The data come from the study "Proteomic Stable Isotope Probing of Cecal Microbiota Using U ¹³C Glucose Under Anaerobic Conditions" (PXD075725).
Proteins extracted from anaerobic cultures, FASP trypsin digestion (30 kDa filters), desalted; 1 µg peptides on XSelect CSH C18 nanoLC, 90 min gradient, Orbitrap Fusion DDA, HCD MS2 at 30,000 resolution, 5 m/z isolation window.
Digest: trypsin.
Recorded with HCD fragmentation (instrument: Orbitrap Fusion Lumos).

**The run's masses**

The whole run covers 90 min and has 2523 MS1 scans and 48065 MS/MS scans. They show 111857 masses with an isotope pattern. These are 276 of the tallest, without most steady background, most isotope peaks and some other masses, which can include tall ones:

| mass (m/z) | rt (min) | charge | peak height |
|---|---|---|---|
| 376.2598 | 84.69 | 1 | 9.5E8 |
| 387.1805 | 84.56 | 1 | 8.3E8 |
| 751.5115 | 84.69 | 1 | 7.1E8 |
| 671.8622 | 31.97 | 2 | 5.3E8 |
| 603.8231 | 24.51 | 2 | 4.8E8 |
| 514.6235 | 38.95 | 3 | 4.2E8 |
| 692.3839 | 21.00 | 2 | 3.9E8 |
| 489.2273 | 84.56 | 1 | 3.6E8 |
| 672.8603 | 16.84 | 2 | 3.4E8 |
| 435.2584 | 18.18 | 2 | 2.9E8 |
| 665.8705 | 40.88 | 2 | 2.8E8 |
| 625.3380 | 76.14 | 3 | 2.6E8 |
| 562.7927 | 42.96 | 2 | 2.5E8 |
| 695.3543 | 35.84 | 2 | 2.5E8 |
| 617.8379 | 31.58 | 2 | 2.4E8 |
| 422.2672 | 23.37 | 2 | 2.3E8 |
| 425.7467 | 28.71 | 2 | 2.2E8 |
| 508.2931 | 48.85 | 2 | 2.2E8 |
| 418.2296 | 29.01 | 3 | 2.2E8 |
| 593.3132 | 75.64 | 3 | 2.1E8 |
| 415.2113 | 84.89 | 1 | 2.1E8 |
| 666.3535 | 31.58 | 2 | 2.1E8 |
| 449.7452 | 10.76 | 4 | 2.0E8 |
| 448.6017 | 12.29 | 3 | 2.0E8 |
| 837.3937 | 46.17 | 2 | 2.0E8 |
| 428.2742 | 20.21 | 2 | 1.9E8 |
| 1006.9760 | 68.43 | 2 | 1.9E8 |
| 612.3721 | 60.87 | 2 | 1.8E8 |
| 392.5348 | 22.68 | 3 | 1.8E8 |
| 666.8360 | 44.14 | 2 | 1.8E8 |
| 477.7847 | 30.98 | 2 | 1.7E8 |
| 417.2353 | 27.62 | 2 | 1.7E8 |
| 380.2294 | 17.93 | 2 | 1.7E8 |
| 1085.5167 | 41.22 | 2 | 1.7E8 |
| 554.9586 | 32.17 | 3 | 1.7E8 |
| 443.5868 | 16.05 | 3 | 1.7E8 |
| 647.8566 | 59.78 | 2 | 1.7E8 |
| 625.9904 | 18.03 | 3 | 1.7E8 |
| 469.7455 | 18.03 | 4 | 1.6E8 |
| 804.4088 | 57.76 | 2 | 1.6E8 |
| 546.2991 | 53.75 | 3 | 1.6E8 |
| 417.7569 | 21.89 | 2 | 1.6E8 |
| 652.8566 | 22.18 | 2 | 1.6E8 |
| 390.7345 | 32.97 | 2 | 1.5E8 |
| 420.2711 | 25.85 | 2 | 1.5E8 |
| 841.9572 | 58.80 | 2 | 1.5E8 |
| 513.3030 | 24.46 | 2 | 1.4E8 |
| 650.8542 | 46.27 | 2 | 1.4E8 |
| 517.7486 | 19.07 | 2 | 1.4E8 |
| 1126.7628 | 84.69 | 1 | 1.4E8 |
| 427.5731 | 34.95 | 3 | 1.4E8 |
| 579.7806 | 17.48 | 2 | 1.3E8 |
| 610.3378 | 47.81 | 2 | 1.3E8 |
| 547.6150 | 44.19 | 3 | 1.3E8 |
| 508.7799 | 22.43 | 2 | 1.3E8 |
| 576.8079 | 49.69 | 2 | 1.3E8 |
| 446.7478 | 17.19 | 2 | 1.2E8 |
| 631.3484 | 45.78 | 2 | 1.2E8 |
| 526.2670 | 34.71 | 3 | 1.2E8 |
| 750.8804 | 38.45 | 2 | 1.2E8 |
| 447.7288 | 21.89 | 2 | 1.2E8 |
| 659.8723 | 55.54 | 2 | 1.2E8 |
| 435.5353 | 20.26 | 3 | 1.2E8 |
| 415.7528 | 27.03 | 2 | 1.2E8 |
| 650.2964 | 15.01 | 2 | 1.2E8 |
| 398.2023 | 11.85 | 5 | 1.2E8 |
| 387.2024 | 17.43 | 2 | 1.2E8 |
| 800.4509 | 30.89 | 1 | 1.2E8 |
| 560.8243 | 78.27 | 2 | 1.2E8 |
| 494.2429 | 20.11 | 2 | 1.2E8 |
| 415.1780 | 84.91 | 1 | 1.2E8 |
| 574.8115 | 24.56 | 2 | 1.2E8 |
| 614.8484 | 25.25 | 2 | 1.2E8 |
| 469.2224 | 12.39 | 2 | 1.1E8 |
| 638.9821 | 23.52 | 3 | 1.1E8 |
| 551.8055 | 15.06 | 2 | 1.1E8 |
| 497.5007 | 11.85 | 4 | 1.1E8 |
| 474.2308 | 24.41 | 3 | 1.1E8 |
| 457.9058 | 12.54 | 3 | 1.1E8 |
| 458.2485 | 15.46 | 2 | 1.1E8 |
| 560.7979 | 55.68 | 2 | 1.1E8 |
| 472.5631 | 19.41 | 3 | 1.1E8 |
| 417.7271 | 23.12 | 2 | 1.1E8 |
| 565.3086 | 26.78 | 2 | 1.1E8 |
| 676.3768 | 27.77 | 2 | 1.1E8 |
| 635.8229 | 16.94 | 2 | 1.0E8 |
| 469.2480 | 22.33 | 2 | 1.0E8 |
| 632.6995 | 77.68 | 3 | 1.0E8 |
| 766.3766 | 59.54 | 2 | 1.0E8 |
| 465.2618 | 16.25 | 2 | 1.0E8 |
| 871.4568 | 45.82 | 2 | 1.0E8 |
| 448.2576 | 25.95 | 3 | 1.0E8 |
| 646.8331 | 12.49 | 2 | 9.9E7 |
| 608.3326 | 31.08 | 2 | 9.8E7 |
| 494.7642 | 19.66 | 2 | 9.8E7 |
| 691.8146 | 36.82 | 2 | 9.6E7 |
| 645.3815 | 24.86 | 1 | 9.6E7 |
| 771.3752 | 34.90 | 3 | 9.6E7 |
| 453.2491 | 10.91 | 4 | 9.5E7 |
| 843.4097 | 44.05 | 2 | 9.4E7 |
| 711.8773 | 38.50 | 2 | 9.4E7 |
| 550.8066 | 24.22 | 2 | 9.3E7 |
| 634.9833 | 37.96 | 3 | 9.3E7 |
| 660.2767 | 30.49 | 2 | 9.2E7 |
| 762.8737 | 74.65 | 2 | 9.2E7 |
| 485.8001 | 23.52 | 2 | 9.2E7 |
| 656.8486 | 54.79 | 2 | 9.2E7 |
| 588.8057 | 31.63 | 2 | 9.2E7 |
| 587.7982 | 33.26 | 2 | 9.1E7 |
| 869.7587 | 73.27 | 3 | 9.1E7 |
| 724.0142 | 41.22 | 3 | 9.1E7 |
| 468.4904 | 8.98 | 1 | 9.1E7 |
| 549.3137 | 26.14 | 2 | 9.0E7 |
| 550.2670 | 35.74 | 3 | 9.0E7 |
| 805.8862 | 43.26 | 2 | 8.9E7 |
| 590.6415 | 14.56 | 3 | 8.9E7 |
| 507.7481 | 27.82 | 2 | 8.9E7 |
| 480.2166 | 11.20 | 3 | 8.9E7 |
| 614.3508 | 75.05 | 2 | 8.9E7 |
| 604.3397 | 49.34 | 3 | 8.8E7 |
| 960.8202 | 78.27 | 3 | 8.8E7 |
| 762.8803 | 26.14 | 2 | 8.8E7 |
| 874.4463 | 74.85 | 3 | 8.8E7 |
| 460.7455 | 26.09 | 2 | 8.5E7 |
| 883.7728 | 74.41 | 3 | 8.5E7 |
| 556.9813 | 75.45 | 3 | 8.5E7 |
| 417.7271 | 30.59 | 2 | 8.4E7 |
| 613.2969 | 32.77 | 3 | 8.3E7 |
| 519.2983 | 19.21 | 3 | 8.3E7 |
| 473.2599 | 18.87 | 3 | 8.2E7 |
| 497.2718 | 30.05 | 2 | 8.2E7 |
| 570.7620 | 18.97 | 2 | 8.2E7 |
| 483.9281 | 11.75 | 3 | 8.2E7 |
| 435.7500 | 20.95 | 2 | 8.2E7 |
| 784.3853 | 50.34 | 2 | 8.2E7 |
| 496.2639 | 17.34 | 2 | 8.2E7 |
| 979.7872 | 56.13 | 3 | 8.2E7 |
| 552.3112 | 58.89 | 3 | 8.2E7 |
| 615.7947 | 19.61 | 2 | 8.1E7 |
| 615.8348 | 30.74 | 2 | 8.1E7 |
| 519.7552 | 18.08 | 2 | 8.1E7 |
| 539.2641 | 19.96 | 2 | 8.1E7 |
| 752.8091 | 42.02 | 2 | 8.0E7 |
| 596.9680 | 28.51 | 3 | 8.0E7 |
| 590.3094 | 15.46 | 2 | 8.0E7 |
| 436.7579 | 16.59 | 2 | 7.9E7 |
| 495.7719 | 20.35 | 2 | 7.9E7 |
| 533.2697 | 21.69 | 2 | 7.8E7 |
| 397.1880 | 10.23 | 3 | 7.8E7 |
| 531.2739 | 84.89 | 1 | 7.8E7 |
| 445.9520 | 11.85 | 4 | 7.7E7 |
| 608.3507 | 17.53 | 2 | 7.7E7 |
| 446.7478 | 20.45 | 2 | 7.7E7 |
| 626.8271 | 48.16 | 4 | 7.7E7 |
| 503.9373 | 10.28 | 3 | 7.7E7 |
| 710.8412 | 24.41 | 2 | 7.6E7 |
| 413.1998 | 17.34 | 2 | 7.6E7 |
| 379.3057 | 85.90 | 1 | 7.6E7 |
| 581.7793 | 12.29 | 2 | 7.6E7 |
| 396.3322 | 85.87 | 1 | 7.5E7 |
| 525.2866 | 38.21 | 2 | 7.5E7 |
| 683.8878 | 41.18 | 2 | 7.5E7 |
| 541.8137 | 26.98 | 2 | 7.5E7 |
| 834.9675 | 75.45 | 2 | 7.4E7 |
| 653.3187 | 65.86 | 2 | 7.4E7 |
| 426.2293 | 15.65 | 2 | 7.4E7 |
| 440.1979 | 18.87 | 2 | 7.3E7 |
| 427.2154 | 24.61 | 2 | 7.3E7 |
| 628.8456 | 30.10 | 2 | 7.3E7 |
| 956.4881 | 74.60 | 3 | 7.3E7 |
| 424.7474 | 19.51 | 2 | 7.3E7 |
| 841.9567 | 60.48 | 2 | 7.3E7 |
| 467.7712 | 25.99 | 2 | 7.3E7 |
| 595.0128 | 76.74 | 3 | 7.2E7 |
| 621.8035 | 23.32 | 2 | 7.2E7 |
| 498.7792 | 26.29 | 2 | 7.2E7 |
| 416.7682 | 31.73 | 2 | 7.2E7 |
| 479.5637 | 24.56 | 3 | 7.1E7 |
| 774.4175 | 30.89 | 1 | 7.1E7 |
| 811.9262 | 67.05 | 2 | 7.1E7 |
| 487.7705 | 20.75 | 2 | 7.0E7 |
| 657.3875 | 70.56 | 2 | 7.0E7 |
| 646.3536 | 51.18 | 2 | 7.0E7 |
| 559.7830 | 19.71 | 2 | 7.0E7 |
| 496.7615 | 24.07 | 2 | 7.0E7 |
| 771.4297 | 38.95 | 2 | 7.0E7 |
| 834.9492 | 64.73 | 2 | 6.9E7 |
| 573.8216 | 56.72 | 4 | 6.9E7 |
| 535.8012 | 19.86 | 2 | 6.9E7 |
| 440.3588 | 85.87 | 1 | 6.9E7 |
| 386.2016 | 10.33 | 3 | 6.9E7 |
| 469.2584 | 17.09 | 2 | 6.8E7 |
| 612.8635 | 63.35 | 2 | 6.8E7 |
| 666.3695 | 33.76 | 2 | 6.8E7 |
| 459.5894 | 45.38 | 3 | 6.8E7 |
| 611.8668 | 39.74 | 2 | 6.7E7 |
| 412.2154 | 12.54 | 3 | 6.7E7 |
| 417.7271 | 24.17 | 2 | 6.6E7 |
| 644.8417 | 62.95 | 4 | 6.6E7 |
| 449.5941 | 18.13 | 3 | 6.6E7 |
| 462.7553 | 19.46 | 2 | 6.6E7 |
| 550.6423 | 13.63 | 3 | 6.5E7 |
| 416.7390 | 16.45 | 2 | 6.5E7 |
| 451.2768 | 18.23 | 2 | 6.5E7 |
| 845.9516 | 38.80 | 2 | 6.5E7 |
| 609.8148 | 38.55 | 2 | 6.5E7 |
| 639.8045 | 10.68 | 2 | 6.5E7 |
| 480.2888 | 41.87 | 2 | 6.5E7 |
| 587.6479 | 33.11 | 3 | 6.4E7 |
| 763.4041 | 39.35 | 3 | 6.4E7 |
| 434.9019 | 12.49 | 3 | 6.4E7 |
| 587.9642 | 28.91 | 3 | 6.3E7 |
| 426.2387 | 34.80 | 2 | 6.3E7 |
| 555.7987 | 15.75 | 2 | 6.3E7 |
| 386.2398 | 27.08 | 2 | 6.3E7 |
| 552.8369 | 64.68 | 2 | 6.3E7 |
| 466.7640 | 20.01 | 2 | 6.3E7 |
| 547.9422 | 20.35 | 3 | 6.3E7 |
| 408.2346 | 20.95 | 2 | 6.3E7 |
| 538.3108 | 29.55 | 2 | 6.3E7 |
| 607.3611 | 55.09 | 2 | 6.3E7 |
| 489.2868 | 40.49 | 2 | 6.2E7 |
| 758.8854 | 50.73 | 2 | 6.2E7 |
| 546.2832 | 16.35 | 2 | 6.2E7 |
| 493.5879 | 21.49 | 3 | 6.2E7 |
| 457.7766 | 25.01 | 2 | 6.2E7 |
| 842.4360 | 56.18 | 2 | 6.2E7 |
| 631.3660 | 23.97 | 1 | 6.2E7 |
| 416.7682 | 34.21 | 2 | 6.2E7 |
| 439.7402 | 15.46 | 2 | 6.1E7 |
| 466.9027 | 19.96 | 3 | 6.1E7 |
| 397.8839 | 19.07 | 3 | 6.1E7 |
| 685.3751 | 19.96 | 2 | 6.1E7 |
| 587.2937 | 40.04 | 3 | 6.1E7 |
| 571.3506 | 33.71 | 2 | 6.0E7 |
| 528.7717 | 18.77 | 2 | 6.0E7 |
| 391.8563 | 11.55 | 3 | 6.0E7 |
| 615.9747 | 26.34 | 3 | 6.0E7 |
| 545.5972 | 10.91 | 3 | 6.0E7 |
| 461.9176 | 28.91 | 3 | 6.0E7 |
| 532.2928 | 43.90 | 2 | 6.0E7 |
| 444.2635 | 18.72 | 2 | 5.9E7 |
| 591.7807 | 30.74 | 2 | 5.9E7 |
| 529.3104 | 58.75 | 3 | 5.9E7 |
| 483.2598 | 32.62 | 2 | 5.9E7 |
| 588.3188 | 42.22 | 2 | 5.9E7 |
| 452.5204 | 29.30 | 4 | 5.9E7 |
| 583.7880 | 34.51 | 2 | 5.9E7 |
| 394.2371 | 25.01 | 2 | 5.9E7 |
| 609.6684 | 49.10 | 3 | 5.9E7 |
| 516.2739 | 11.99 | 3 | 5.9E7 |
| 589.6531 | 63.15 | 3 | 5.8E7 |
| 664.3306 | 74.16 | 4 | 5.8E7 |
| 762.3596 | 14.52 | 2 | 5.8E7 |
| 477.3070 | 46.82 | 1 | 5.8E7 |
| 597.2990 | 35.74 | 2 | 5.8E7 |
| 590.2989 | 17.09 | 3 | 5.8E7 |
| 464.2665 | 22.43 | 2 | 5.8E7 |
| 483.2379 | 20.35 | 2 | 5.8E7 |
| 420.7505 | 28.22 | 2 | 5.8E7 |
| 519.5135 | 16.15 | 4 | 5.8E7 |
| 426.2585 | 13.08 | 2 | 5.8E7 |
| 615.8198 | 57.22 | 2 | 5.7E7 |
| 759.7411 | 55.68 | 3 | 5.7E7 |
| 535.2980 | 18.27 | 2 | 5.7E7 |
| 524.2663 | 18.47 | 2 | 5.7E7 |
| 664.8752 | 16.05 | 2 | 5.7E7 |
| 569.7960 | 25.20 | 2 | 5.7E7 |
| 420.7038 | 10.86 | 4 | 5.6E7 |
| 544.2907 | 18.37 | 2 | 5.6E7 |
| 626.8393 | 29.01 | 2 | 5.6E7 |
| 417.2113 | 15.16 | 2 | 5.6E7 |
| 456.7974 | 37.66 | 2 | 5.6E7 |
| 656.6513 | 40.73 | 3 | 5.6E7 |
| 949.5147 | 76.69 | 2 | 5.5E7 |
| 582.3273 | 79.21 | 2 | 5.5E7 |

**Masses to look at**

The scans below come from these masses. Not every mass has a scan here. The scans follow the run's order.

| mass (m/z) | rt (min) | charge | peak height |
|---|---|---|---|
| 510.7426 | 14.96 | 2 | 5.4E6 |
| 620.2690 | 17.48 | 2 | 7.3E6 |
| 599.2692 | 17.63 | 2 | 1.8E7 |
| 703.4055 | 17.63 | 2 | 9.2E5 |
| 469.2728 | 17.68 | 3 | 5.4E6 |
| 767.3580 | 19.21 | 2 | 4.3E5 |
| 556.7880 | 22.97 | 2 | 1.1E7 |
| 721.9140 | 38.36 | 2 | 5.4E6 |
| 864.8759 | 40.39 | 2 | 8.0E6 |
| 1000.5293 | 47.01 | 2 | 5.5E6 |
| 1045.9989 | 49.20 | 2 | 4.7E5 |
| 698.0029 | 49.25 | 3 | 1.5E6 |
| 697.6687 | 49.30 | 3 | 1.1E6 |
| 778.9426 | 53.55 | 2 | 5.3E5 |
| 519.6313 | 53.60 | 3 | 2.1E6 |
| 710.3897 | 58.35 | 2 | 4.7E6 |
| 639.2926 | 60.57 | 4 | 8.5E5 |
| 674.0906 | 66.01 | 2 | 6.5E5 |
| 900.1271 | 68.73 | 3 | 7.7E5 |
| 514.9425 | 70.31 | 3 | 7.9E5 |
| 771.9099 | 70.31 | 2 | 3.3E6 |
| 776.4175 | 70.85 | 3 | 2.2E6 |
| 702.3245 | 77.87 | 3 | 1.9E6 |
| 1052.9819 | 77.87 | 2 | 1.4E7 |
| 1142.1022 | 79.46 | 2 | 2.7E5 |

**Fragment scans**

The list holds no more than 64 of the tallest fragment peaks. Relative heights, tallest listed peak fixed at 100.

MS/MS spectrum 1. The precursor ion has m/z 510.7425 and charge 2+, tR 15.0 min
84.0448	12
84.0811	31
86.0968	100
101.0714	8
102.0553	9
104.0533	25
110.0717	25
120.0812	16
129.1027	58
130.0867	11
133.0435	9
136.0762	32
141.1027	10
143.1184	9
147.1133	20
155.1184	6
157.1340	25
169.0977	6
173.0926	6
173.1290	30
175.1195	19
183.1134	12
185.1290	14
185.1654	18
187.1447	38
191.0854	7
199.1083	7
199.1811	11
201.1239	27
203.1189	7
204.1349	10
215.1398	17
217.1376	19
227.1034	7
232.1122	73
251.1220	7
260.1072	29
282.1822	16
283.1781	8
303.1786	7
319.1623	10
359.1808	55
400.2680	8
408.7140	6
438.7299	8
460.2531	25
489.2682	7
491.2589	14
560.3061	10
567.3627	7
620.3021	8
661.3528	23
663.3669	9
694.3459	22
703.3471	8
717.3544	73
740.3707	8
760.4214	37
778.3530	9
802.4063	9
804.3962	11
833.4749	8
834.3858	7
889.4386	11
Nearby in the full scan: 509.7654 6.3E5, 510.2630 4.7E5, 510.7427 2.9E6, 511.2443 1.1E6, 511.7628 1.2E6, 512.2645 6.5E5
Interpretation: MSDNIGVER
Posterior probability: 70%
Also possible: MSENVGVER (30%)
Annotated peaks (best match): imm E-H2O = 84.0448; imm L/I = 86.0968; imm E = 102.0553; imm M = 104.0533; y1 = 175.1195; a2 = 191.0854; y4 = 460.2531; y7 = 802.4063; y8 = 889.4386

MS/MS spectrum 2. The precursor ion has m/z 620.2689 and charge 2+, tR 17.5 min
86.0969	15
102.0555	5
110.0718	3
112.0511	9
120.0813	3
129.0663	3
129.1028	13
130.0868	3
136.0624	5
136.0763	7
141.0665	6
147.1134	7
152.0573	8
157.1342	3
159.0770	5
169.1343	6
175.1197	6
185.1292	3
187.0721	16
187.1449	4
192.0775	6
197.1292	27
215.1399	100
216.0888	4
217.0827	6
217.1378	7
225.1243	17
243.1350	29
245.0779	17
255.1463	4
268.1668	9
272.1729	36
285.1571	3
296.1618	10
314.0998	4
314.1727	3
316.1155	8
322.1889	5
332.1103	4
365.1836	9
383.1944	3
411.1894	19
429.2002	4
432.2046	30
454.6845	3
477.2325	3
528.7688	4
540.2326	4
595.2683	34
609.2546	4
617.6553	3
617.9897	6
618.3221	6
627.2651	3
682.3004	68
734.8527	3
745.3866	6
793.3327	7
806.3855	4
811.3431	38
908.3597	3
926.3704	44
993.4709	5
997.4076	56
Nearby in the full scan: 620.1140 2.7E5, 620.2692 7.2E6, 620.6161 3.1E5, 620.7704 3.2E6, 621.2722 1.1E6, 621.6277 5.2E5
Interpretation: ELADESYC(+57.02)PR
Posterior probability: 99%
Annotated peaks: imm L/I = 86.0969; a1 = 102.0555; imm Y = 136.0763; internal LA-CO = 157.1342; internal AD-CO = 159.0770; y1 = 175.1197; internal LA = 185.1292; internal AD = 187.0721; a2 = 215.1399; internal ES = 217.0827; b2-H2O = 225.1243; b2 = 243.1350; internal DE = 245.0779; y2-NH3 = 255.1463; y2 = 272.1729; b3-H2O = 296.1618; internal DES-H2O = 314.0998; b3 = 314.1727; internal ADE = 316.1155; internal DES = 332.1103; b4-H2O = 411.1894; b4 = 429.2002; y3 = 432.2046; y7-H2O++ = 454.6845; b5-H2O = 540.2326; y4 = 595.2683; b6-H2O = 627.2651; y5 = 682.3004; y6-H2O = 793.3327; y6 = 811.3431; y7-H2O = 908.3597; y7 = 926.3704; y8 = 997.4076

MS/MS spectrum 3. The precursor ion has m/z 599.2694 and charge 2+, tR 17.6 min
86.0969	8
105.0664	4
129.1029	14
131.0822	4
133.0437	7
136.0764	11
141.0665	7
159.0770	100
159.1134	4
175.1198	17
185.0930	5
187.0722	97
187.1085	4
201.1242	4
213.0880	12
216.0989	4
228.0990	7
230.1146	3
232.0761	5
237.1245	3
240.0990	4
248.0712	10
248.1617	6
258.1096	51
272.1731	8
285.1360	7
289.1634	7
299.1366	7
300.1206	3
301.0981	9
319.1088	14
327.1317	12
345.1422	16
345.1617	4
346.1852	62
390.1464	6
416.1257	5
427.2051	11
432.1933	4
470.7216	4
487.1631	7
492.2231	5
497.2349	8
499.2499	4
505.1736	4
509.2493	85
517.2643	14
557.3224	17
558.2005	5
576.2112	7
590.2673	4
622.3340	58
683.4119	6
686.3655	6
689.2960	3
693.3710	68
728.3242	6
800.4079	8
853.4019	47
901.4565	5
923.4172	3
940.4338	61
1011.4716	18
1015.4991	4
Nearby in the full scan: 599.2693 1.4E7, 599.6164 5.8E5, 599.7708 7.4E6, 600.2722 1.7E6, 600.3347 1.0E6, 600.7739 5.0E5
Interpretation: DAASC(+57.02)ALYGNR
Posterior probability: 99%
Annotated peaks: imm L/I = 86.0969; imm C(cam) = 133.0437; imm Y = 136.0764; a2 = 159.0770; y1 = 175.1198; b2 = 187.0722; a3 = 230.1146; internal C(+57.02)A = 232.0761; b3-H2O = 240.0990; internal SC(+57.02) = 248.0712; b3 = 258.1096; y2 = 289.1634; internal ASC(+57.02)-H2O = 301.0981; internal ASC(+57.02) = 319.1088; b4-H2O = 327.1317; b4 = 345.1422; internal C(+57.02)AL = 345.1617; y3 = 346.1852; internal AASC(+57.02) = 390.1464; y7++ = 427.2051; internal SC(+57.02)AL = 432.1933; y8++ = 470.7216; b5-H2O = 487.1631; y4-NH3 = 492.2231; y9-H2O++ = 497.2349; b5 = 505.1736; y4 = 509.2493; b6-H2O = 558.2005; b6 = 576.2112; p-H2O++ = 590.2673; y5 = 622.3340; b7 = 689.2960; y6 = 693.3710; y7 = 853.4019; y8-NH3 = 923.4172; y8 = 940.4338; y9 = 1011.4716

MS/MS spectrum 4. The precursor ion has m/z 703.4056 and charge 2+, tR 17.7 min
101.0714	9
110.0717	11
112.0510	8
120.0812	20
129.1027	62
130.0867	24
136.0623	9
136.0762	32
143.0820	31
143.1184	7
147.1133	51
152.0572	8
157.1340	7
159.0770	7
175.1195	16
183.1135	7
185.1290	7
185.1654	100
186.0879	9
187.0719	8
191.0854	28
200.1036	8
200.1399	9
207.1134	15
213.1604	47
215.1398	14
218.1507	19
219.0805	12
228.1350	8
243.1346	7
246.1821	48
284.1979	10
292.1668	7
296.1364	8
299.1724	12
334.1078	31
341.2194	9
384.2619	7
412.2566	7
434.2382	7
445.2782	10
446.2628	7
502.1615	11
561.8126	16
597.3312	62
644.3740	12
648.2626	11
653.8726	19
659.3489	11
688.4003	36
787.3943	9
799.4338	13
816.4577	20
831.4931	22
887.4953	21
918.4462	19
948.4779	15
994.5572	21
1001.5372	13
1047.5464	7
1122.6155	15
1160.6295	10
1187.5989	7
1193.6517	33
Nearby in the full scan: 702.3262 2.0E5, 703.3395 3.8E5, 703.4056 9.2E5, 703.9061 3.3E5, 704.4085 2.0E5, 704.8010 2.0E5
Interpretation: VIAGAYKGTVAEVK
Posterior probability: 99%
Annotated peaks: y1-H2O = 129.1027; y1-NH3 = 130.0867; imm Y = 136.0762; y1 = 147.1133; internal IA-CO = 157.1340; internal GT = 159.0770; internal IA = 185.1290; a2 = 185.1654; internal AGA = 200.1036; b2 = 213.1604; y2 = 246.1821; b3 = 284.1979; internal YK = 292.1668; b4 = 341.2194; a5 = 384.2619; b5 = 412.2566; y4 = 446.2628; y11++ = 561.8126; y12++ = 597.3312; y13++ = 653.8726; y8 = 831.4931; y9 = 994.5572; y11 = 1122.6155; b12 = 1160.6295; y12 = 1193.6517
Likely also present: SMDANAQGSVNIAK (2+), giving y2 = 218.1507; b2 = 219.0805; b3 = 334.1078; y4 = 445.2782; y7 = 688.4003; y8 = 816.4577; y9 = 887.4953; y10 = 1001.5372; y12 = 1187.5989

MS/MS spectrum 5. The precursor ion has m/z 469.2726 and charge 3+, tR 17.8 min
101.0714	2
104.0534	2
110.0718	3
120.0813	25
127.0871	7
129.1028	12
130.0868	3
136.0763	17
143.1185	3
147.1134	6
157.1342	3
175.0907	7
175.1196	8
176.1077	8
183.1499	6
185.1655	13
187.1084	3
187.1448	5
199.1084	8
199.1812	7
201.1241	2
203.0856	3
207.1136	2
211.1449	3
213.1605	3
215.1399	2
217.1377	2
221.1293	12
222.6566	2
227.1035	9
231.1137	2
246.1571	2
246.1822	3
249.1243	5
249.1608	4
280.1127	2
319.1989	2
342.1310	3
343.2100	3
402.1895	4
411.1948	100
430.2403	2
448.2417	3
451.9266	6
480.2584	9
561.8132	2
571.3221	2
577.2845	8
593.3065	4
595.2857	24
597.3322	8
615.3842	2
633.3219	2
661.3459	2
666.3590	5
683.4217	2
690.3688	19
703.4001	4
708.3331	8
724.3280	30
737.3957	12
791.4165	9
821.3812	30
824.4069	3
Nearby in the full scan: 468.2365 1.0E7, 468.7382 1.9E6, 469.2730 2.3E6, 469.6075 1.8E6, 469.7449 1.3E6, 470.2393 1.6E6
The same neutral mass as scan 4, in a different charge state and at about the same time. The peaks in common include scan 4's b2, y1, y2, y11++ and y12++.
Interpretation: VIAGAYKGTVAEVK
Posterior probability: 90%
Annotated peaks: y1-H2O = 129.1028; y1-NH3 = 130.0868; imm Y = 136.0763; y1 = 147.1134; a2 = 185.1655; b2 = 213.1605; y2 = 246.1822; b7-H2O++ = 343.2100; y11++ = 561.8132; y12++ = 597.3322
Likely also present: IPEDSFAR (2+), giving y1 = 175.1196; b2 = 211.1449; y2 = 246.1571; y4 = 480.2584; y5 = 595.2857; y6 = 724.3280; y7 = 821.3812

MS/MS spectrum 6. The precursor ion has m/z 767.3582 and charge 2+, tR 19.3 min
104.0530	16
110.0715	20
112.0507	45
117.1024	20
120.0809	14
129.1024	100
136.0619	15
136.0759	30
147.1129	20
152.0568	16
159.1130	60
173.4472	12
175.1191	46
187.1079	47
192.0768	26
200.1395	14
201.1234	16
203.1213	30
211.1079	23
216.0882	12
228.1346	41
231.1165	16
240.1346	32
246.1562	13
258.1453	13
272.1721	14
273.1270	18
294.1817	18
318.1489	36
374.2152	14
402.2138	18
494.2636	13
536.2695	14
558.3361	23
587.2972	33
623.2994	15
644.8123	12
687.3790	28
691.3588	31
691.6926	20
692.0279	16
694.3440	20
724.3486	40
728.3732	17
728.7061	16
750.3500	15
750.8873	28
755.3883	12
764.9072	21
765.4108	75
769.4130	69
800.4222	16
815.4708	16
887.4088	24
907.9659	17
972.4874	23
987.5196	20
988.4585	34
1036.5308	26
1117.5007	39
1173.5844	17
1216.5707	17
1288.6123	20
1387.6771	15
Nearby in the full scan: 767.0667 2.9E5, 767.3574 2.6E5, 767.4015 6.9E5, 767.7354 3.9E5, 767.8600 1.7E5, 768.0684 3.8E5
Interpretation: SVMVETYTSSNTSK
Posterior probability: 99%
Annotated peaks: imm M = 104.0530; y1-H2O = 129.1024; imm Y = 136.0759; y1 = 147.1129; a2 = 159.1130; b2 = 187.1079; b3 = 318.1489; y5 = 536.2695; y6 = 623.2994; y7 = 724.3486; y8 = 887.4088; y9 = 988.4585; y10 = 1117.5007; y11 = 1216.5707

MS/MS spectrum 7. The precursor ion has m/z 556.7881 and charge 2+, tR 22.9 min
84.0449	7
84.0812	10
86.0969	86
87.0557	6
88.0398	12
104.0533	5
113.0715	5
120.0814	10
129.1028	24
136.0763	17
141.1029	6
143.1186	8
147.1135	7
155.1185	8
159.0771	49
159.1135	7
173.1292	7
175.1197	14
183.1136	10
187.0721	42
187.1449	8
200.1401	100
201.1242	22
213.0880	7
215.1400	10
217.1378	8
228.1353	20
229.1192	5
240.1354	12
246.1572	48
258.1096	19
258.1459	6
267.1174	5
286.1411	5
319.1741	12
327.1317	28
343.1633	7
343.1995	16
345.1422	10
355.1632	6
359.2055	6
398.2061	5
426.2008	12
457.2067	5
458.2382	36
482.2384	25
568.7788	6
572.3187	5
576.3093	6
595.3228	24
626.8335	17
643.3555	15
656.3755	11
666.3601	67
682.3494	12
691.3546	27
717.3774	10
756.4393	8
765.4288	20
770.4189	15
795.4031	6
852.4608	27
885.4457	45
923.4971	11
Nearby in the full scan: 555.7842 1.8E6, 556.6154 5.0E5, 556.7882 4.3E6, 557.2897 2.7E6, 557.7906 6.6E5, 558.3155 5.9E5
Interpretation: NIDNVVPDAR
Posterior probability: 99%
Annotated peaks: imm L/I = 86.0969; a1 = 87.0557; imm D = 88.0398; y1 = 175.1197; a2 = 200.1401; b2 = 228.1353; y2 = 246.1572; b3 = 343.1633; b4 = 457.2067; y4 = 458.2382; y6 = 656.3755; y7 = 770.4189; y8 = 885.4457
Likely also present: DAASVAIYGSR (2+), giving b2 = 187.0721; b3 = 258.1096; y3 = 319.1741; b4 = 345.1422; y4 = 482.2384; y5 = 595.3228; y6 = 666.3601; y7 = 765.4288; y8 = 852.4608; y9 = 923.4971

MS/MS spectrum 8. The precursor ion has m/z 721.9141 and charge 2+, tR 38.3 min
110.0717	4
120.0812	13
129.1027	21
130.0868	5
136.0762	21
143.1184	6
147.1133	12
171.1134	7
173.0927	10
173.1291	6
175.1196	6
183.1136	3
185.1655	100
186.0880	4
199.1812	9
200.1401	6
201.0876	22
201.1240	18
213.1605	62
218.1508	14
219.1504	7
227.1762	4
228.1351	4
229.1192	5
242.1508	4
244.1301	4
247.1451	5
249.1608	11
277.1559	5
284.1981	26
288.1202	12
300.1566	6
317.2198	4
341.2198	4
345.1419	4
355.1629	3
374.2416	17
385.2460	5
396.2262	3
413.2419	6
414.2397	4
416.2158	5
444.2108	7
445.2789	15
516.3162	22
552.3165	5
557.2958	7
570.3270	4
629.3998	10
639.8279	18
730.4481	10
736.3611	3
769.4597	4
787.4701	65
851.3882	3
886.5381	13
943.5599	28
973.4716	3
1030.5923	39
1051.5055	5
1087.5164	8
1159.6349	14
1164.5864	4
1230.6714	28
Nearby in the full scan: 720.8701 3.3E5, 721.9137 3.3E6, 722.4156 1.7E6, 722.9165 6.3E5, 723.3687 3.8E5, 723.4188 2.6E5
Interpretation: LVAESGVGTIAAGVAK
Posterior probability: 99%
Annotated peaks: y1-H2O = 129.1027; y1-NH3 = 130.0868; internal VA-CO = 143.1184; y1 = 147.1133; internal VA = 171.1134; internal AE-CO = 173.0927; a2 = 185.1655; y2-H2O = 200.1401; internal AE = 201.0876; y2-NH3 = 201.1240; b2 = 213.1605; y2 = 218.1508; internal AGV = 228.1351; internal SGV = 244.1301; b3 = 284.1981; internal AES = 288.1202; internal VAE = 300.1566; y3 = 317.2198; internal AESG = 345.1419; y4 = 374.2416; a4 = 385.2460; b4 = 413.2419; y5 = 445.2789; y6 = 516.3162; b6 = 557.2958; y7 = 629.3998; y8 = 730.4481; y9-H2O = 769.4597; y9 = 787.4701; y10 = 886.5381; y11 = 943.5599; y12 = 1030.5923; y13 = 1159.6349; y14 = 1230.6714
Likely also present: YILSLDQGTTSSR (2+), giving y1 = 175.1196; b2 = 277.1559; y7 = 736.3611; y8 = 851.3882; y10 = 1051.5055; y11 = 1164.5864

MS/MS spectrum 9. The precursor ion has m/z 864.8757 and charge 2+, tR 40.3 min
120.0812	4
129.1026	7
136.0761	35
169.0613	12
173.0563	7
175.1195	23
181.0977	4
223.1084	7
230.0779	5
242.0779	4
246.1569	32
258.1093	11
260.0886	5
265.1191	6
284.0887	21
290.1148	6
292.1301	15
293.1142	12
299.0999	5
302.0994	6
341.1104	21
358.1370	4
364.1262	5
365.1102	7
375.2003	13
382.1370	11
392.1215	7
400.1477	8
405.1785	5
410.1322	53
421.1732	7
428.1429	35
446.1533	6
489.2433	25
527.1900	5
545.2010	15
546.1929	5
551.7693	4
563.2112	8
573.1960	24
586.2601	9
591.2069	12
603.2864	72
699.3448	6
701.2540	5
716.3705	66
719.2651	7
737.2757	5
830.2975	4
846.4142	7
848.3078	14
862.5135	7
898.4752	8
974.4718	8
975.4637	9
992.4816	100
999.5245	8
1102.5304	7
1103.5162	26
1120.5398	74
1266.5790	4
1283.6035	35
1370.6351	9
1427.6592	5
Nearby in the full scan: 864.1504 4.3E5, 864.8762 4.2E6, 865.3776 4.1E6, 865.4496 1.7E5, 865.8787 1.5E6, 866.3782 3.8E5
Interpretation: EGDGSYQEFLNNEAR
Posterior probability: 99%
Annotated peaks: imm F = 120.0812; imm Y = 136.0761; b2-H2O = 169.0613; internal GD = 173.0563; y1 = 175.1195; internal GDG = 230.0779; internal DGS-H2O = 242.0779; y2 = 246.1569; internal QE = 258.1093; internal DGS = 260.0886; b3-H2O = 284.0887; internal YQ = 292.1301; b3 = 302.0994; b4-H2O = 341.1104; internal NNE = 358.1370; y3 = 375.2003; internal QEF = 405.1785; internal YQE = 421.1732; b5-H2O = 428.1429; b5 = 446.1533; y4 = 489.2433; y9-H2O++ = 551.7693; y5-NH3 = 586.2601; b6-H2O = 591.2069; y5 = 603.2864; y6-NH3 = 699.3448; y6 = 716.3705; b7-H2O = 719.2651; b7 = 737.2757; y7-NH3 = 846.4142; b8-H2O = 848.3078; y8-H2O = 974.4718; y8-NH3 = 975.4637; y8 = 992.4816; y9-H2O = 1102.5304; y9-NH3 = 1103.5162; y9 = 1120.5398; y10-NH3 = 1266.5790; y10 = 1283.6035; y11 = 1370.6351; y12 = 1427.6592

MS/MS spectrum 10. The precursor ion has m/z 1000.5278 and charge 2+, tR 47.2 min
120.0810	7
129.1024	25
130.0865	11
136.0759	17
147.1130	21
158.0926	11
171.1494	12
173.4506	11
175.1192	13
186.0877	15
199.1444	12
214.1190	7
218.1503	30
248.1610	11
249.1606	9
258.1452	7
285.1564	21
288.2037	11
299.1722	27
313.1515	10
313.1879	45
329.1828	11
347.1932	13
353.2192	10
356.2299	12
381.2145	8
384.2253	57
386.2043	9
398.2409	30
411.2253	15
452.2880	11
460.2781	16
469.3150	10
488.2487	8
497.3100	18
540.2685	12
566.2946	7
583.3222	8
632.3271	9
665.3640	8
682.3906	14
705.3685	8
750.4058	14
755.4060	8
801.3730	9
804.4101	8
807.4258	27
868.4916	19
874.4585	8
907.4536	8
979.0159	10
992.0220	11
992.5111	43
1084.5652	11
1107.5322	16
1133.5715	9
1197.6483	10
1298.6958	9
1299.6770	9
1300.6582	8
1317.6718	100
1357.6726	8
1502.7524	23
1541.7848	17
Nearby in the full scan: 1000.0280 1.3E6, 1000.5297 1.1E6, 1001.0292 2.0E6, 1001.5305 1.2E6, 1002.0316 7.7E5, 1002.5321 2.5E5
Interpretation: unknown
Seems to contain ions of: VVNALGQPIDGQGPIEYTK (2+), giving y1 = 147.1130; b2 = 199.1444; y2 = 248.1610; b3 = 313.1879; b4 = 384.2253; y3 = 411.2253; b5 = 497.3100; y4 = 540.2685; b7 = 682.3906; y6 = 750.4058; y7 = 807.4258; y9 = 992.5111; y10 = 1107.5322; y12 = 1317.6718; y14 = 1502.7524

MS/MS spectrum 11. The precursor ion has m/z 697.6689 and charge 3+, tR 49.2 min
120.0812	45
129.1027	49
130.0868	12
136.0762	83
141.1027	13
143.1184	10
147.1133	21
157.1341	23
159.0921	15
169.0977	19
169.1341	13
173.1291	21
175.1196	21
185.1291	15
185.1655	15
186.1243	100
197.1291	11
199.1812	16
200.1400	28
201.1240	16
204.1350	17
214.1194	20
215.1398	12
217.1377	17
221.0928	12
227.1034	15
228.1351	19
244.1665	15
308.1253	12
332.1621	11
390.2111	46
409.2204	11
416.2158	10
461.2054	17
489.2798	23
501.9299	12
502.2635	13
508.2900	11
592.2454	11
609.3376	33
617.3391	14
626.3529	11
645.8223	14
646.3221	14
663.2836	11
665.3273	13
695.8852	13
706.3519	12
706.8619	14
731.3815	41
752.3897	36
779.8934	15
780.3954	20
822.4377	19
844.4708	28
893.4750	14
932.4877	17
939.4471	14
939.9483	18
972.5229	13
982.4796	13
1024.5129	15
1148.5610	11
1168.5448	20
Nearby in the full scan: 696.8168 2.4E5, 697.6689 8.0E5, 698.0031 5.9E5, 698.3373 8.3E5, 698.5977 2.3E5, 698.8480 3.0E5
Interpretation: NVPAYEMANEQLNQVSQR
Posterior probability: 90%
Annotated peaks: imm Y = 136.0762; y1 = 175.1196; a2 = 186.1243; b2 = 214.1194; internal PAY = 332.1621; y3 = 390.2111; internal PAYE = 461.2054; y4 = 489.2798; internal PAYEM = 592.2454; y5 = 617.3391; internal PAYEMA = 663.2836; y6 = 731.3815; y7 = 844.4708; y16++ = 939.4471; y16++ 13C = 939.9483; y8 = 972.5229

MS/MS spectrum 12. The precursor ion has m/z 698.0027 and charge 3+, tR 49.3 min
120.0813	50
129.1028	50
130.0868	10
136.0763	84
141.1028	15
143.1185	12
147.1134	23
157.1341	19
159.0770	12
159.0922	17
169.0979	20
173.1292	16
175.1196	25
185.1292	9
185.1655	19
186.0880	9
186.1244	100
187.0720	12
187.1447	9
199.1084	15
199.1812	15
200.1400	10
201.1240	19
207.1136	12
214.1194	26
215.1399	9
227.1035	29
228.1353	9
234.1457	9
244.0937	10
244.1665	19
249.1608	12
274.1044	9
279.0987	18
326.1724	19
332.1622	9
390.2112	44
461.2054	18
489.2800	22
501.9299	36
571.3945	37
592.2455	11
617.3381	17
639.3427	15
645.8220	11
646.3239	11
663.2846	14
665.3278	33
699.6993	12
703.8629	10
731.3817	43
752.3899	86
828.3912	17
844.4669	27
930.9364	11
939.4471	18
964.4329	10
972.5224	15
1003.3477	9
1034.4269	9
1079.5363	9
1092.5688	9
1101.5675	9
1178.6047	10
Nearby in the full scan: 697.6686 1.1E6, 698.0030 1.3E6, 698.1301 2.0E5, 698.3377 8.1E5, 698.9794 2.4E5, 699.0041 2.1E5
Interpretation: NVPAYEMANEQLNQVSQR selected as M+1
Posterior probability: 99%
Annotated peaks: imm Y = 136.0763; y1 = 175.1196; a2 = 186.1244; b2 = 214.1194; internal PAY = 332.1622; y3 = 390.2112; internal PAYE = 461.2054; y4 = 489.2800; internal PAYEM = 592.2455; y5 = 617.3381; internal PAYEMA = 663.2846; y6 = 731.3817; y7 = 844.4669; y16-NH3++ = 930.9364; y16++ = 939.4471; y8 = 972.5224; y9 = 1101.5675

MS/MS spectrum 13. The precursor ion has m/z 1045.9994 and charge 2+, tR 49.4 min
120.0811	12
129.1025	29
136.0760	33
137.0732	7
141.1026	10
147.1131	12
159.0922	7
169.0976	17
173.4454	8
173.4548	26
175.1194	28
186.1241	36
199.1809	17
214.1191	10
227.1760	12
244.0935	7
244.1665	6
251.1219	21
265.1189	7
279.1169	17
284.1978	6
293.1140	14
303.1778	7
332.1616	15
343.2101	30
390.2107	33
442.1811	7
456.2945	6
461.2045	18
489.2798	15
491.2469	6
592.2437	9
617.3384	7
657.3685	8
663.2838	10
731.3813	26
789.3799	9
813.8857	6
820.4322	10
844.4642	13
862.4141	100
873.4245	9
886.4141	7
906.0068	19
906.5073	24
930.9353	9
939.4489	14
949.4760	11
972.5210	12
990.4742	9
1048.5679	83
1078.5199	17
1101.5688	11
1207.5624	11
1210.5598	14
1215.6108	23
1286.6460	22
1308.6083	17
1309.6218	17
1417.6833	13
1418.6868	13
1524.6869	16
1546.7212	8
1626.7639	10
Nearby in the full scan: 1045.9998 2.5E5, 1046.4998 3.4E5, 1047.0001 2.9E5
Same neutral mass as scan 11, at another charge and at about the same time. The peaks in common include that scan's y1, y3, y4, y5, y6, y7, y8 and y16++.
Interpretation: NVPAYEMANEQLNQVSQR
Posterior probability: 99%
Annotated peaks: imm Y = 136.0760; y1 = 175.1194; a2 = 186.1241; b2 = 214.1191; y2 = 303.1778; internal PAY = 332.1616; y3 = 390.2107; internal PAYE = 461.2045; y4 = 489.2798; internal PAYEM = 592.2437; y5 = 617.3384; internal PAYEMA = 663.2838; y6 = 731.3813; y7 = 844.4642; y16-NH3++ = 930.9353; y16++ = 939.4489; y8 = 972.5210; y9 = 1101.5688; y10 = 1215.6108; y11 = 1286.6460; y12 = 1417.6833; y12 13C = 1418.6868; y13 = 1546.7212

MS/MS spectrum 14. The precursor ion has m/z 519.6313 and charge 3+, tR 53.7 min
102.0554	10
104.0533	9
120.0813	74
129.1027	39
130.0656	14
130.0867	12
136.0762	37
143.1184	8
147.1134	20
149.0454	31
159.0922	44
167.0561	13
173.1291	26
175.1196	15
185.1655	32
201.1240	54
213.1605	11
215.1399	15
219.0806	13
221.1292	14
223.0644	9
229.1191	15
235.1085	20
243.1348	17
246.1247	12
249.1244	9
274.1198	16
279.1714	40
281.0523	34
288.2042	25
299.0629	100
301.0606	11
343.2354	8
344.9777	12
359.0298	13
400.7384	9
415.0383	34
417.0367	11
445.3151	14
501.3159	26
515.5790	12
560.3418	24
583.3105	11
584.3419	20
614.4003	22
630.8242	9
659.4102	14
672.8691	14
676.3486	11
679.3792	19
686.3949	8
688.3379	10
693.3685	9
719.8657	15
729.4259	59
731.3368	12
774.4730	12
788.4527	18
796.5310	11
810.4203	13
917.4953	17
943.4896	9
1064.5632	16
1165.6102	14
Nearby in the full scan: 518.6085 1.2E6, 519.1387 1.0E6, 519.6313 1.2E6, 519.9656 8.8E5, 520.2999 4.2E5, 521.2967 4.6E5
Interpretation: VIKENPFDINVLR
Posterior probability: 99%
Annotated peaks: imm E = 102.0554; imm F = 120.0813; y1 = 175.1196; a2 = 185.1655; b2 = 213.1605; y2 = 288.2042; y4 = 501.3159; b5 = 584.3419; y5 = 614.4003; y11++ = 672.8691; y6 = 729.4259; b8 = 943.4896

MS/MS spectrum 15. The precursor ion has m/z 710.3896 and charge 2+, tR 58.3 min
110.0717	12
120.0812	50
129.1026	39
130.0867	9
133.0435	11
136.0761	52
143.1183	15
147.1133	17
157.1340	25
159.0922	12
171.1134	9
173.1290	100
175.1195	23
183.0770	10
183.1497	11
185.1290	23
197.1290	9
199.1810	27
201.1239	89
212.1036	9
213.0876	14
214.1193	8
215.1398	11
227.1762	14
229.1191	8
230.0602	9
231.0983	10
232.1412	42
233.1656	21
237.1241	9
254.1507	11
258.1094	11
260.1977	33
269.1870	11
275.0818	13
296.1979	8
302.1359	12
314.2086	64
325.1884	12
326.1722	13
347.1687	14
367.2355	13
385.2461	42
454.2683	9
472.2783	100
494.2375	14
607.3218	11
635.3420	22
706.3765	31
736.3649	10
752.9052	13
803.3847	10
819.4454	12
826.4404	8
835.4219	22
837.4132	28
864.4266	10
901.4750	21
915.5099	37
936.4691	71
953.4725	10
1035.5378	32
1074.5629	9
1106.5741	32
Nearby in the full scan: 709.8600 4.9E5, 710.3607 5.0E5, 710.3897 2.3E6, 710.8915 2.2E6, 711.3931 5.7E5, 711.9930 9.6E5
Interpretation: SLLAVTEAYPDLK
Posterior probability: 99%
Annotated peaks: y1-H2O = 129.1026; y1-NH3 = 130.0867; imm Y = 136.0761; internal AV-CO = 143.1183; y1 = 147.1133; internal LA-CO = 157.1340; internal AV = 171.1134; a2 = 173.1290; internal LA = 185.1290; internal LL-CO = 199.1810; b2 = 201.1239; internal PD = 213.0876; internal LL = 227.1762; internal DL = 229.1191; internal TE = 231.0983; y2 = 260.1977; b3-H2O = 296.1979; internal TEA = 302.1359; b3 = 314.2086; internal PDL = 326.1722; b4-H2O = 367.2355; b4 = 385.2461; y4-H2O = 454.2683; y4 = 472.2783; y5 = 635.3420; y6 = 706.3765; y7 = 835.4219; y8 = 936.4691; y9 = 1035.5378; y10 = 1106.5741

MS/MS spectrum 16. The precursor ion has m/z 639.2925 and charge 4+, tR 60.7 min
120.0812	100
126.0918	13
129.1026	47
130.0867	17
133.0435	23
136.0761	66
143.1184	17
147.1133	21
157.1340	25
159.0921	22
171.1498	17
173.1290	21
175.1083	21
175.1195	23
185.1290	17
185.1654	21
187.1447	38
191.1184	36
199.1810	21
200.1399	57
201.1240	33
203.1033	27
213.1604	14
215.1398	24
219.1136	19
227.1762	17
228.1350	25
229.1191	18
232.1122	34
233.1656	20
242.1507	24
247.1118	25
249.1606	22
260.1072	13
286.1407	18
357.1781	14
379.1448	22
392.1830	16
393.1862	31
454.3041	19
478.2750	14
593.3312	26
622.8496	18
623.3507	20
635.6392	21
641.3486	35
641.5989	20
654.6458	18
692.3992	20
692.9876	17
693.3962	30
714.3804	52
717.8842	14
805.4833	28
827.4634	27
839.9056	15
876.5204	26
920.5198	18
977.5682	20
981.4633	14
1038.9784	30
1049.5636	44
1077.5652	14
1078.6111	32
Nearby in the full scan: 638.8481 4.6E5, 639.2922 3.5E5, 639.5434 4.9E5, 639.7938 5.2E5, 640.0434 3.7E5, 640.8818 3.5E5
Interpretation: FAC(+57.02)VDGPEFDGHLVNFDEAMKR
Posterior probability: 30%
Also possible: FAC(+57.02)VDGPEFDGHLVDFDQAMKR (30%)
Annotated peaks (best match): imm F = 120.0812; imm C(cam) = 133.0435; y1 = 175.1195; a2 = 191.1184; b2 = 219.1136; b3 = 379.1448; y16+++ = 635.6392; y17+++ = 654.6458; y18+++ = 692.9876; y14++ = 839.9056; y17++ = 981.4633; y18++ = 1038.9784

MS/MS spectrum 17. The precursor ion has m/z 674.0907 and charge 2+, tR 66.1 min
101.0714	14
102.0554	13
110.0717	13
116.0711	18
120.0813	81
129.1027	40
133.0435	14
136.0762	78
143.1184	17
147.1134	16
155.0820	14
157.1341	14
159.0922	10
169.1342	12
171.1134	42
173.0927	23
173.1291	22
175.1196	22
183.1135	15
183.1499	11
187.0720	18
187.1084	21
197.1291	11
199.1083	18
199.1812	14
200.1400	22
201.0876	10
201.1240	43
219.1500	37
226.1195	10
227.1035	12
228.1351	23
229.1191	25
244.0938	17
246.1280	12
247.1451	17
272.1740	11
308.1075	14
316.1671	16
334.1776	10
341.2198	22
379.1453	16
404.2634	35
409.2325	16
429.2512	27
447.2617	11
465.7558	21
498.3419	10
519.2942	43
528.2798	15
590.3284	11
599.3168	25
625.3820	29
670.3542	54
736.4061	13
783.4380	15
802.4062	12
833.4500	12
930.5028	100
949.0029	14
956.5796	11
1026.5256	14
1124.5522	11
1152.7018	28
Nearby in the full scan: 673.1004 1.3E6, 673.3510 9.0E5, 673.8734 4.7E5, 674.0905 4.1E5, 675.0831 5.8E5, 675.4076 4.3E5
Interpretation: none found

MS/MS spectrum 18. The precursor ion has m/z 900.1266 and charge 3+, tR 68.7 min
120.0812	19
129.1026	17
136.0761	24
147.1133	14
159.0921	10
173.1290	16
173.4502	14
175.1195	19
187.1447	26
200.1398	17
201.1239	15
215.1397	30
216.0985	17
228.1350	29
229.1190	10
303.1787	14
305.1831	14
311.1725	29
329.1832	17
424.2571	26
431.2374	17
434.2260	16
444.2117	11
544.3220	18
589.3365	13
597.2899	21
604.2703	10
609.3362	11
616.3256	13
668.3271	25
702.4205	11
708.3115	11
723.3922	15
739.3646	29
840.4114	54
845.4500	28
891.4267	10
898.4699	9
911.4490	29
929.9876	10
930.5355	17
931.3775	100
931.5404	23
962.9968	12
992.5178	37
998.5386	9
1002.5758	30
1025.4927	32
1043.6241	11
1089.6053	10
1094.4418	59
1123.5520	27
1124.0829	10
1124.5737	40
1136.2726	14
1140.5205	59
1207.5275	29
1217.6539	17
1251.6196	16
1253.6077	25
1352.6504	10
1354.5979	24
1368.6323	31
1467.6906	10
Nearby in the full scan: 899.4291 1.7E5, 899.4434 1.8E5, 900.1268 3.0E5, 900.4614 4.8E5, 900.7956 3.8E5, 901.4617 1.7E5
Interpretation: ITPLHALNAASQLDLDNATAAYESAK
Posterior probability: 99%
Annotated peaks: y1-H2O = 129.1026; imm Y = 136.0761; y1 = 147.1133; a2 = 187.1447; y2-H2O = 200.1398; y2-NH3 = 201.1239; b2 = 215.1397; internal SQ = 216.0985; internal LN = 228.1350; internal LD = 229.1190; y3 = 305.1831; internal SQL-H2O = 311.1725; internal SQL = 329.1832; y4 = 434.2260; internal SQLD = 444.2117; b5-H2O = 544.3220; y5 = 597.2899; b12++ = 609.3362; y6 = 668.3271; b14++ = 723.3922; y7 = 739.3646; y8 = 840.4114; y9 = 911.4490; b18++ = 929.9876; b9 = 931.5404; b10 = 1002.5758; y10 = 1025.4927; b11 = 1089.6053; b22-H2O++ = 1124.0829; b22-NH3++ = 1124.5737; y11 = 1140.5205; y12 = 1253.6077; y13 = 1368.6323

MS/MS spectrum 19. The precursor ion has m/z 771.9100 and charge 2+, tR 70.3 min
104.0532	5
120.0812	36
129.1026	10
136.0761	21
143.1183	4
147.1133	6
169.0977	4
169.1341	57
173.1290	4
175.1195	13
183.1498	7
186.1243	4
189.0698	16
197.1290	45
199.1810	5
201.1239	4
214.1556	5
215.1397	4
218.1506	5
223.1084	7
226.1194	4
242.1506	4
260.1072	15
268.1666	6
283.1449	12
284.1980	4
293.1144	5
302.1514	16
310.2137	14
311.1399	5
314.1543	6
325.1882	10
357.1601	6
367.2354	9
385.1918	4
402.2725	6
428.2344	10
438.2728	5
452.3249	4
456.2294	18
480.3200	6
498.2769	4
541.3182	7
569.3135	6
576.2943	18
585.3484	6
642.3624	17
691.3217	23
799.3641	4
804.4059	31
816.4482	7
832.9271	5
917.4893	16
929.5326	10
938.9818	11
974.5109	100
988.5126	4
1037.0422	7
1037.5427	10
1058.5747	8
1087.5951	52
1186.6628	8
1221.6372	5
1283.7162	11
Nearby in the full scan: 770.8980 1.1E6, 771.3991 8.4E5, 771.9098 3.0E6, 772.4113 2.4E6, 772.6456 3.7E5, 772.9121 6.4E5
Interpretation: MGAPVIGLIDC(+57.02)AGIR
Posterior probability: 98%
Annotated peaks: imm M = 104.0532; internal AP = 169.0977; internal PV-CO = 169.1341; y1 = 175.1195; b2 = 189.0698; internal PV = 197.1290; internal GAP = 226.1194; internal AGI = 242.1506; b3 = 260.1072; internal APV = 268.1666; internal IGL = 284.1980; internal PVI = 310.2137; internal GAPV = 325.1882; b4 = 357.1601; internal PVIG = 367.2354; a5 = 428.2344; b5 = 456.2294; internal PVIGL = 480.3200; a6 = 541.3182; b6 = 569.3135; y5 = 576.2943; y12++ = 642.3624; y6 = 691.3217; y7 = 804.4059; y8 = 917.4893; y9 = 974.5109; y10 = 1087.5951; y11 = 1186.6628; y12 = 1283.7162

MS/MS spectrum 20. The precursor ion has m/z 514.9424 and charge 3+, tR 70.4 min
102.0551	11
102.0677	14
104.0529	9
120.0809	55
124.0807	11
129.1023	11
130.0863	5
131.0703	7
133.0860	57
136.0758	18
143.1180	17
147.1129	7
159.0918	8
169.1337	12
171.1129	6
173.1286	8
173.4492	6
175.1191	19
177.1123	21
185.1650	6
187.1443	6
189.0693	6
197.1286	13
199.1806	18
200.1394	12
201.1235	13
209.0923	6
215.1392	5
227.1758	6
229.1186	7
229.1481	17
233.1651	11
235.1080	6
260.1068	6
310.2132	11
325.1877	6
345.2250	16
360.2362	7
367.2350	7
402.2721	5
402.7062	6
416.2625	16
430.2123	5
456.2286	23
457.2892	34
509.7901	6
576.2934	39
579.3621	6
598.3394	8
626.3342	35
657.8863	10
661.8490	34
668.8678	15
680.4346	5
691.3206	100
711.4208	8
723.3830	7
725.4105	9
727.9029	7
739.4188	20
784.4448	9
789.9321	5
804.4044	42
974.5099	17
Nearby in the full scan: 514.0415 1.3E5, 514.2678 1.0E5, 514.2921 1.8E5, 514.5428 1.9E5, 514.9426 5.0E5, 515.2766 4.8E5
Same neutral mass as scan 19, in a different charge state and at about the same time. The peaks in common include that scan's b2, b3, b5, y1, y5, y6, y7 and y9.
Interpretation: MGAPVIGLIDC(+57.02)AGIR
Posterior probability: 98%
Annotated peaks: imm M = 104.0529; y1 = 175.1191; b2 = 189.0693; b3 = 260.1068; internal PVI = 310.2132; internal GAPV = 325.1877; y3 = 345.2250; internal PVIG = 367.2350; y7++ = 402.7062; y4 = 416.2625; b5 = 456.2286; y5 = 576.2934; a7 = 598.3394; b7 = 626.3342; y6 = 691.3206; a8 = 711.4208; b8 = 739.4188; y7 = 804.4044; y9 = 974.5099

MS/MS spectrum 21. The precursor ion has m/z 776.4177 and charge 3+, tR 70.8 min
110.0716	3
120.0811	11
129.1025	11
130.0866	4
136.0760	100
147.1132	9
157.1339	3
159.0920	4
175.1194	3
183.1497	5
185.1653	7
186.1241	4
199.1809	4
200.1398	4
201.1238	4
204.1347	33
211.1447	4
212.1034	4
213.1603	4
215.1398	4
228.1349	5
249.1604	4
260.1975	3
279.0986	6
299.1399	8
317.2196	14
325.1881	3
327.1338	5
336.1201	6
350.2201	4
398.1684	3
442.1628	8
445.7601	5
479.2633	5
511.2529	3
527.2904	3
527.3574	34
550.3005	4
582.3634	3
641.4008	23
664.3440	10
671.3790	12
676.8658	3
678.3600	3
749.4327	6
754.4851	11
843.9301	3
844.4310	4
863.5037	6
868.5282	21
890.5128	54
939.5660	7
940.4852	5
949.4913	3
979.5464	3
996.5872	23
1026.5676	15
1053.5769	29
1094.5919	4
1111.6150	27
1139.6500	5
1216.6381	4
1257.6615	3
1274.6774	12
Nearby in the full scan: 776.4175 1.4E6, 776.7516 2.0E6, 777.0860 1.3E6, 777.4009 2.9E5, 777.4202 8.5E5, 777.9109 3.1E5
Interpretation: LVHEAGGLLYYDGANLNPLLGK
Posterior probability: 99%
Annotated peaks: imm H = 110.0716; y1-H2O = 129.1025; y1-NH3 = 130.0866; imm Y = 136.0760; y1 = 147.1132; internal PL-CO = 183.1497; a2 = 185.1653; y2-H2O = 186.1241; internal NL-CO = 200.1398; y2 = 204.1347; internal PL = 211.1447; internal NP = 212.1034; b2 = 213.1603; internal NL = 228.1349; internal YD = 279.0986; internal YY-CO = 299.1399; y3 = 317.2196; internal LNP = 325.1881; internal YY = 327.1338; internal YDG = 336.1201; b3 = 350.2201; internal YYD = 442.1628; b9++ = 445.7601; b4 = 479.2633; b10++ = 527.2904; y5 = 527.3574; b5 = 550.3005; y6 = 641.4008; b7 = 664.3440; y7 = 754.4851; b16++ = 843.9301; b16++ 13C = 844.4310; y8 = 868.5282; b9 = 890.5128; y9 = 939.5660; y10 = 996.5872; b10 = 1053.5769; y11-NH3 = 1094.5919; y11 = 1111.6150; b11 = 1216.6381; y12-NH3 = 1257.6615; y12 = 1274.6774

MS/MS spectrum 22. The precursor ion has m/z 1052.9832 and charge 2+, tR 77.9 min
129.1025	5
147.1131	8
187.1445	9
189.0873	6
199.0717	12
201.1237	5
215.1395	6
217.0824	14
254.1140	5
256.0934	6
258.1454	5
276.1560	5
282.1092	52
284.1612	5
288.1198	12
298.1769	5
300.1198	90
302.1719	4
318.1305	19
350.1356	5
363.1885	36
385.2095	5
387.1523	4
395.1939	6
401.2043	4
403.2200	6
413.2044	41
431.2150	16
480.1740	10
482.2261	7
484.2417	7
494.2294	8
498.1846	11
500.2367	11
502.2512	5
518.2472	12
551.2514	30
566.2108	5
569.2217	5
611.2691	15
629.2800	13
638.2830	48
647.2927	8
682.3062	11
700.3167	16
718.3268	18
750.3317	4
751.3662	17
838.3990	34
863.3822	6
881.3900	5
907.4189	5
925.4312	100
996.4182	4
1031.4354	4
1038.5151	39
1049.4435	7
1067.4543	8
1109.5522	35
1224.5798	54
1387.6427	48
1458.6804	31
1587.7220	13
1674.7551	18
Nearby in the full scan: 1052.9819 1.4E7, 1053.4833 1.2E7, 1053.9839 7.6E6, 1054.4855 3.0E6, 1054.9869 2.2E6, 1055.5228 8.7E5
Interpretation: DTTLSEAYDAISSLSGMSEK
Posterior probability: 99%
Annotated peaks: y1-H2O = 129.1025; y1 = 147.1131; internal TL-CO = 187.1445; a2 = 189.0873; b2-H2O = 199.0717; internal LS = 201.1237; internal TL = 215.1395; b2 = 217.0824; y2-H2O = 258.1454; y2 = 276.1560; internal TLS-H2O = 284.1612; internal SEA = 288.1198; b3-H2O = 300.1198; internal TLS = 302.1719; b3 = 318.1305; internal AYD = 350.1356; y3 = 363.1885; internal LSEA = 401.2043; a4 = 403.2200; b4-H2O = 413.2044; b4 = 431.2150; y4 = 494.2294; b5-H2O = 500.2367; b5 = 518.2472; y5 = 551.2514; b6-H2O = 629.2800; y6 = 638.2830; b6 = 647.2927; b7-H2O = 700.3167; b7 = 718.3268; y7 = 751.3662; y8 = 838.3990; b8-H2O = 863.3822; b8 = 881.3900; y9-H2O = 907.4189; y9 = 925.4312; b9 = 996.4182; y10 = 1038.5151; b10-H2O = 1049.4435; b10 = 1067.4543; y11 = 1109.5522; y12 = 1224.5798; y13 = 1387.6427; y14 = 1458.6804; y15 = 1587.7220; y16 = 1674.7551

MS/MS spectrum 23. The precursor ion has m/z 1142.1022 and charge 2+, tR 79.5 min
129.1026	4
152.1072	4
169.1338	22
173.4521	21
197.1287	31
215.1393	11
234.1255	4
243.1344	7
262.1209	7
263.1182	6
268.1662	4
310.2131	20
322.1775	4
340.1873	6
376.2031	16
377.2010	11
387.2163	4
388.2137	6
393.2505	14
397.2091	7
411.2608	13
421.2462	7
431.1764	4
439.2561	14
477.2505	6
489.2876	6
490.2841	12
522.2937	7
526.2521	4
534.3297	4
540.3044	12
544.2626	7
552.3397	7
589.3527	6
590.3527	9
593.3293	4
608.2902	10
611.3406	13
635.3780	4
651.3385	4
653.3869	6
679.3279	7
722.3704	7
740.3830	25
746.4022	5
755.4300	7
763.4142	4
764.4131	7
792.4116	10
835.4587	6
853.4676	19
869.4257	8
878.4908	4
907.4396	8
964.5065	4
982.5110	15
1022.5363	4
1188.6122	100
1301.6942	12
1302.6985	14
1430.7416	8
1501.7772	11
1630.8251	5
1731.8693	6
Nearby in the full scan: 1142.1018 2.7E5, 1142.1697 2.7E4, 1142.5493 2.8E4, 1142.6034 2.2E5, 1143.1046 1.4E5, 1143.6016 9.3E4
Interpretation: unidentified

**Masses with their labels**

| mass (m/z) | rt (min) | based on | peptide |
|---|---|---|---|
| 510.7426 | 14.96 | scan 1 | MSDNIGVER (uncertain) |
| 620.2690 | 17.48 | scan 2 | ELADESYC(+57.02)PR |
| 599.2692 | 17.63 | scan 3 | DAASC(+57.02)ALYGNR |
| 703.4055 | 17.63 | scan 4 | VIAGAYKGTVAEVK |
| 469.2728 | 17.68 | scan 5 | VIAGAYKGTVAEVK |
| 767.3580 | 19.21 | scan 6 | SVMVETYTSSNTSK |
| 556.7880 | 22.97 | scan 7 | NIDNVVPDAR |
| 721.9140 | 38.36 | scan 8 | LVAESGVGTIAAGVAK |
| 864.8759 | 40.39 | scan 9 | EGDGSYQEFLNNEAR |
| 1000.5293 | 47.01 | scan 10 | unassigned |
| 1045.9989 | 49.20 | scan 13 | NVPAYEMANEQLNQVSQR |
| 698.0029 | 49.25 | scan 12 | NVPAYEMANEQLNQVSQR selected as M+1 |
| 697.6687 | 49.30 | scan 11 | NVPAYEMANEQLNQVSQR |
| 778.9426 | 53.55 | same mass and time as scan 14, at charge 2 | VIKENPFDINVLR |
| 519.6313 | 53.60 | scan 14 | VIKENPFDINVLR |
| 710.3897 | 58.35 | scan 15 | SLLAVTEAYPDLK |
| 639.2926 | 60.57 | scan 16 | FAC(+57.02)VDGPEFDGHLVNFDEAMKR (only a guess) |
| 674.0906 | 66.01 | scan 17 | unassigned |
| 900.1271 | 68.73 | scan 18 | ITPLHALNAASQLDLDNATAAYESAK |
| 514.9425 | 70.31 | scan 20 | MGAPVIGLIDC(+57.02)AGIR |
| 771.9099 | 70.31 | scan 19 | MGAPVIGLIDC(+57.02)AGIR |
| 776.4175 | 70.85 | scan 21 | LVHEAGGLLYYDGANLNPLLGK |
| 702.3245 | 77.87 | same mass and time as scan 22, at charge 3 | DTTLSEAYDAISSLSGMSEK |
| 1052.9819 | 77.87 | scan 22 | DTTLSEAYDAISSLSGMSEK |
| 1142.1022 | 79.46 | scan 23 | unassigned |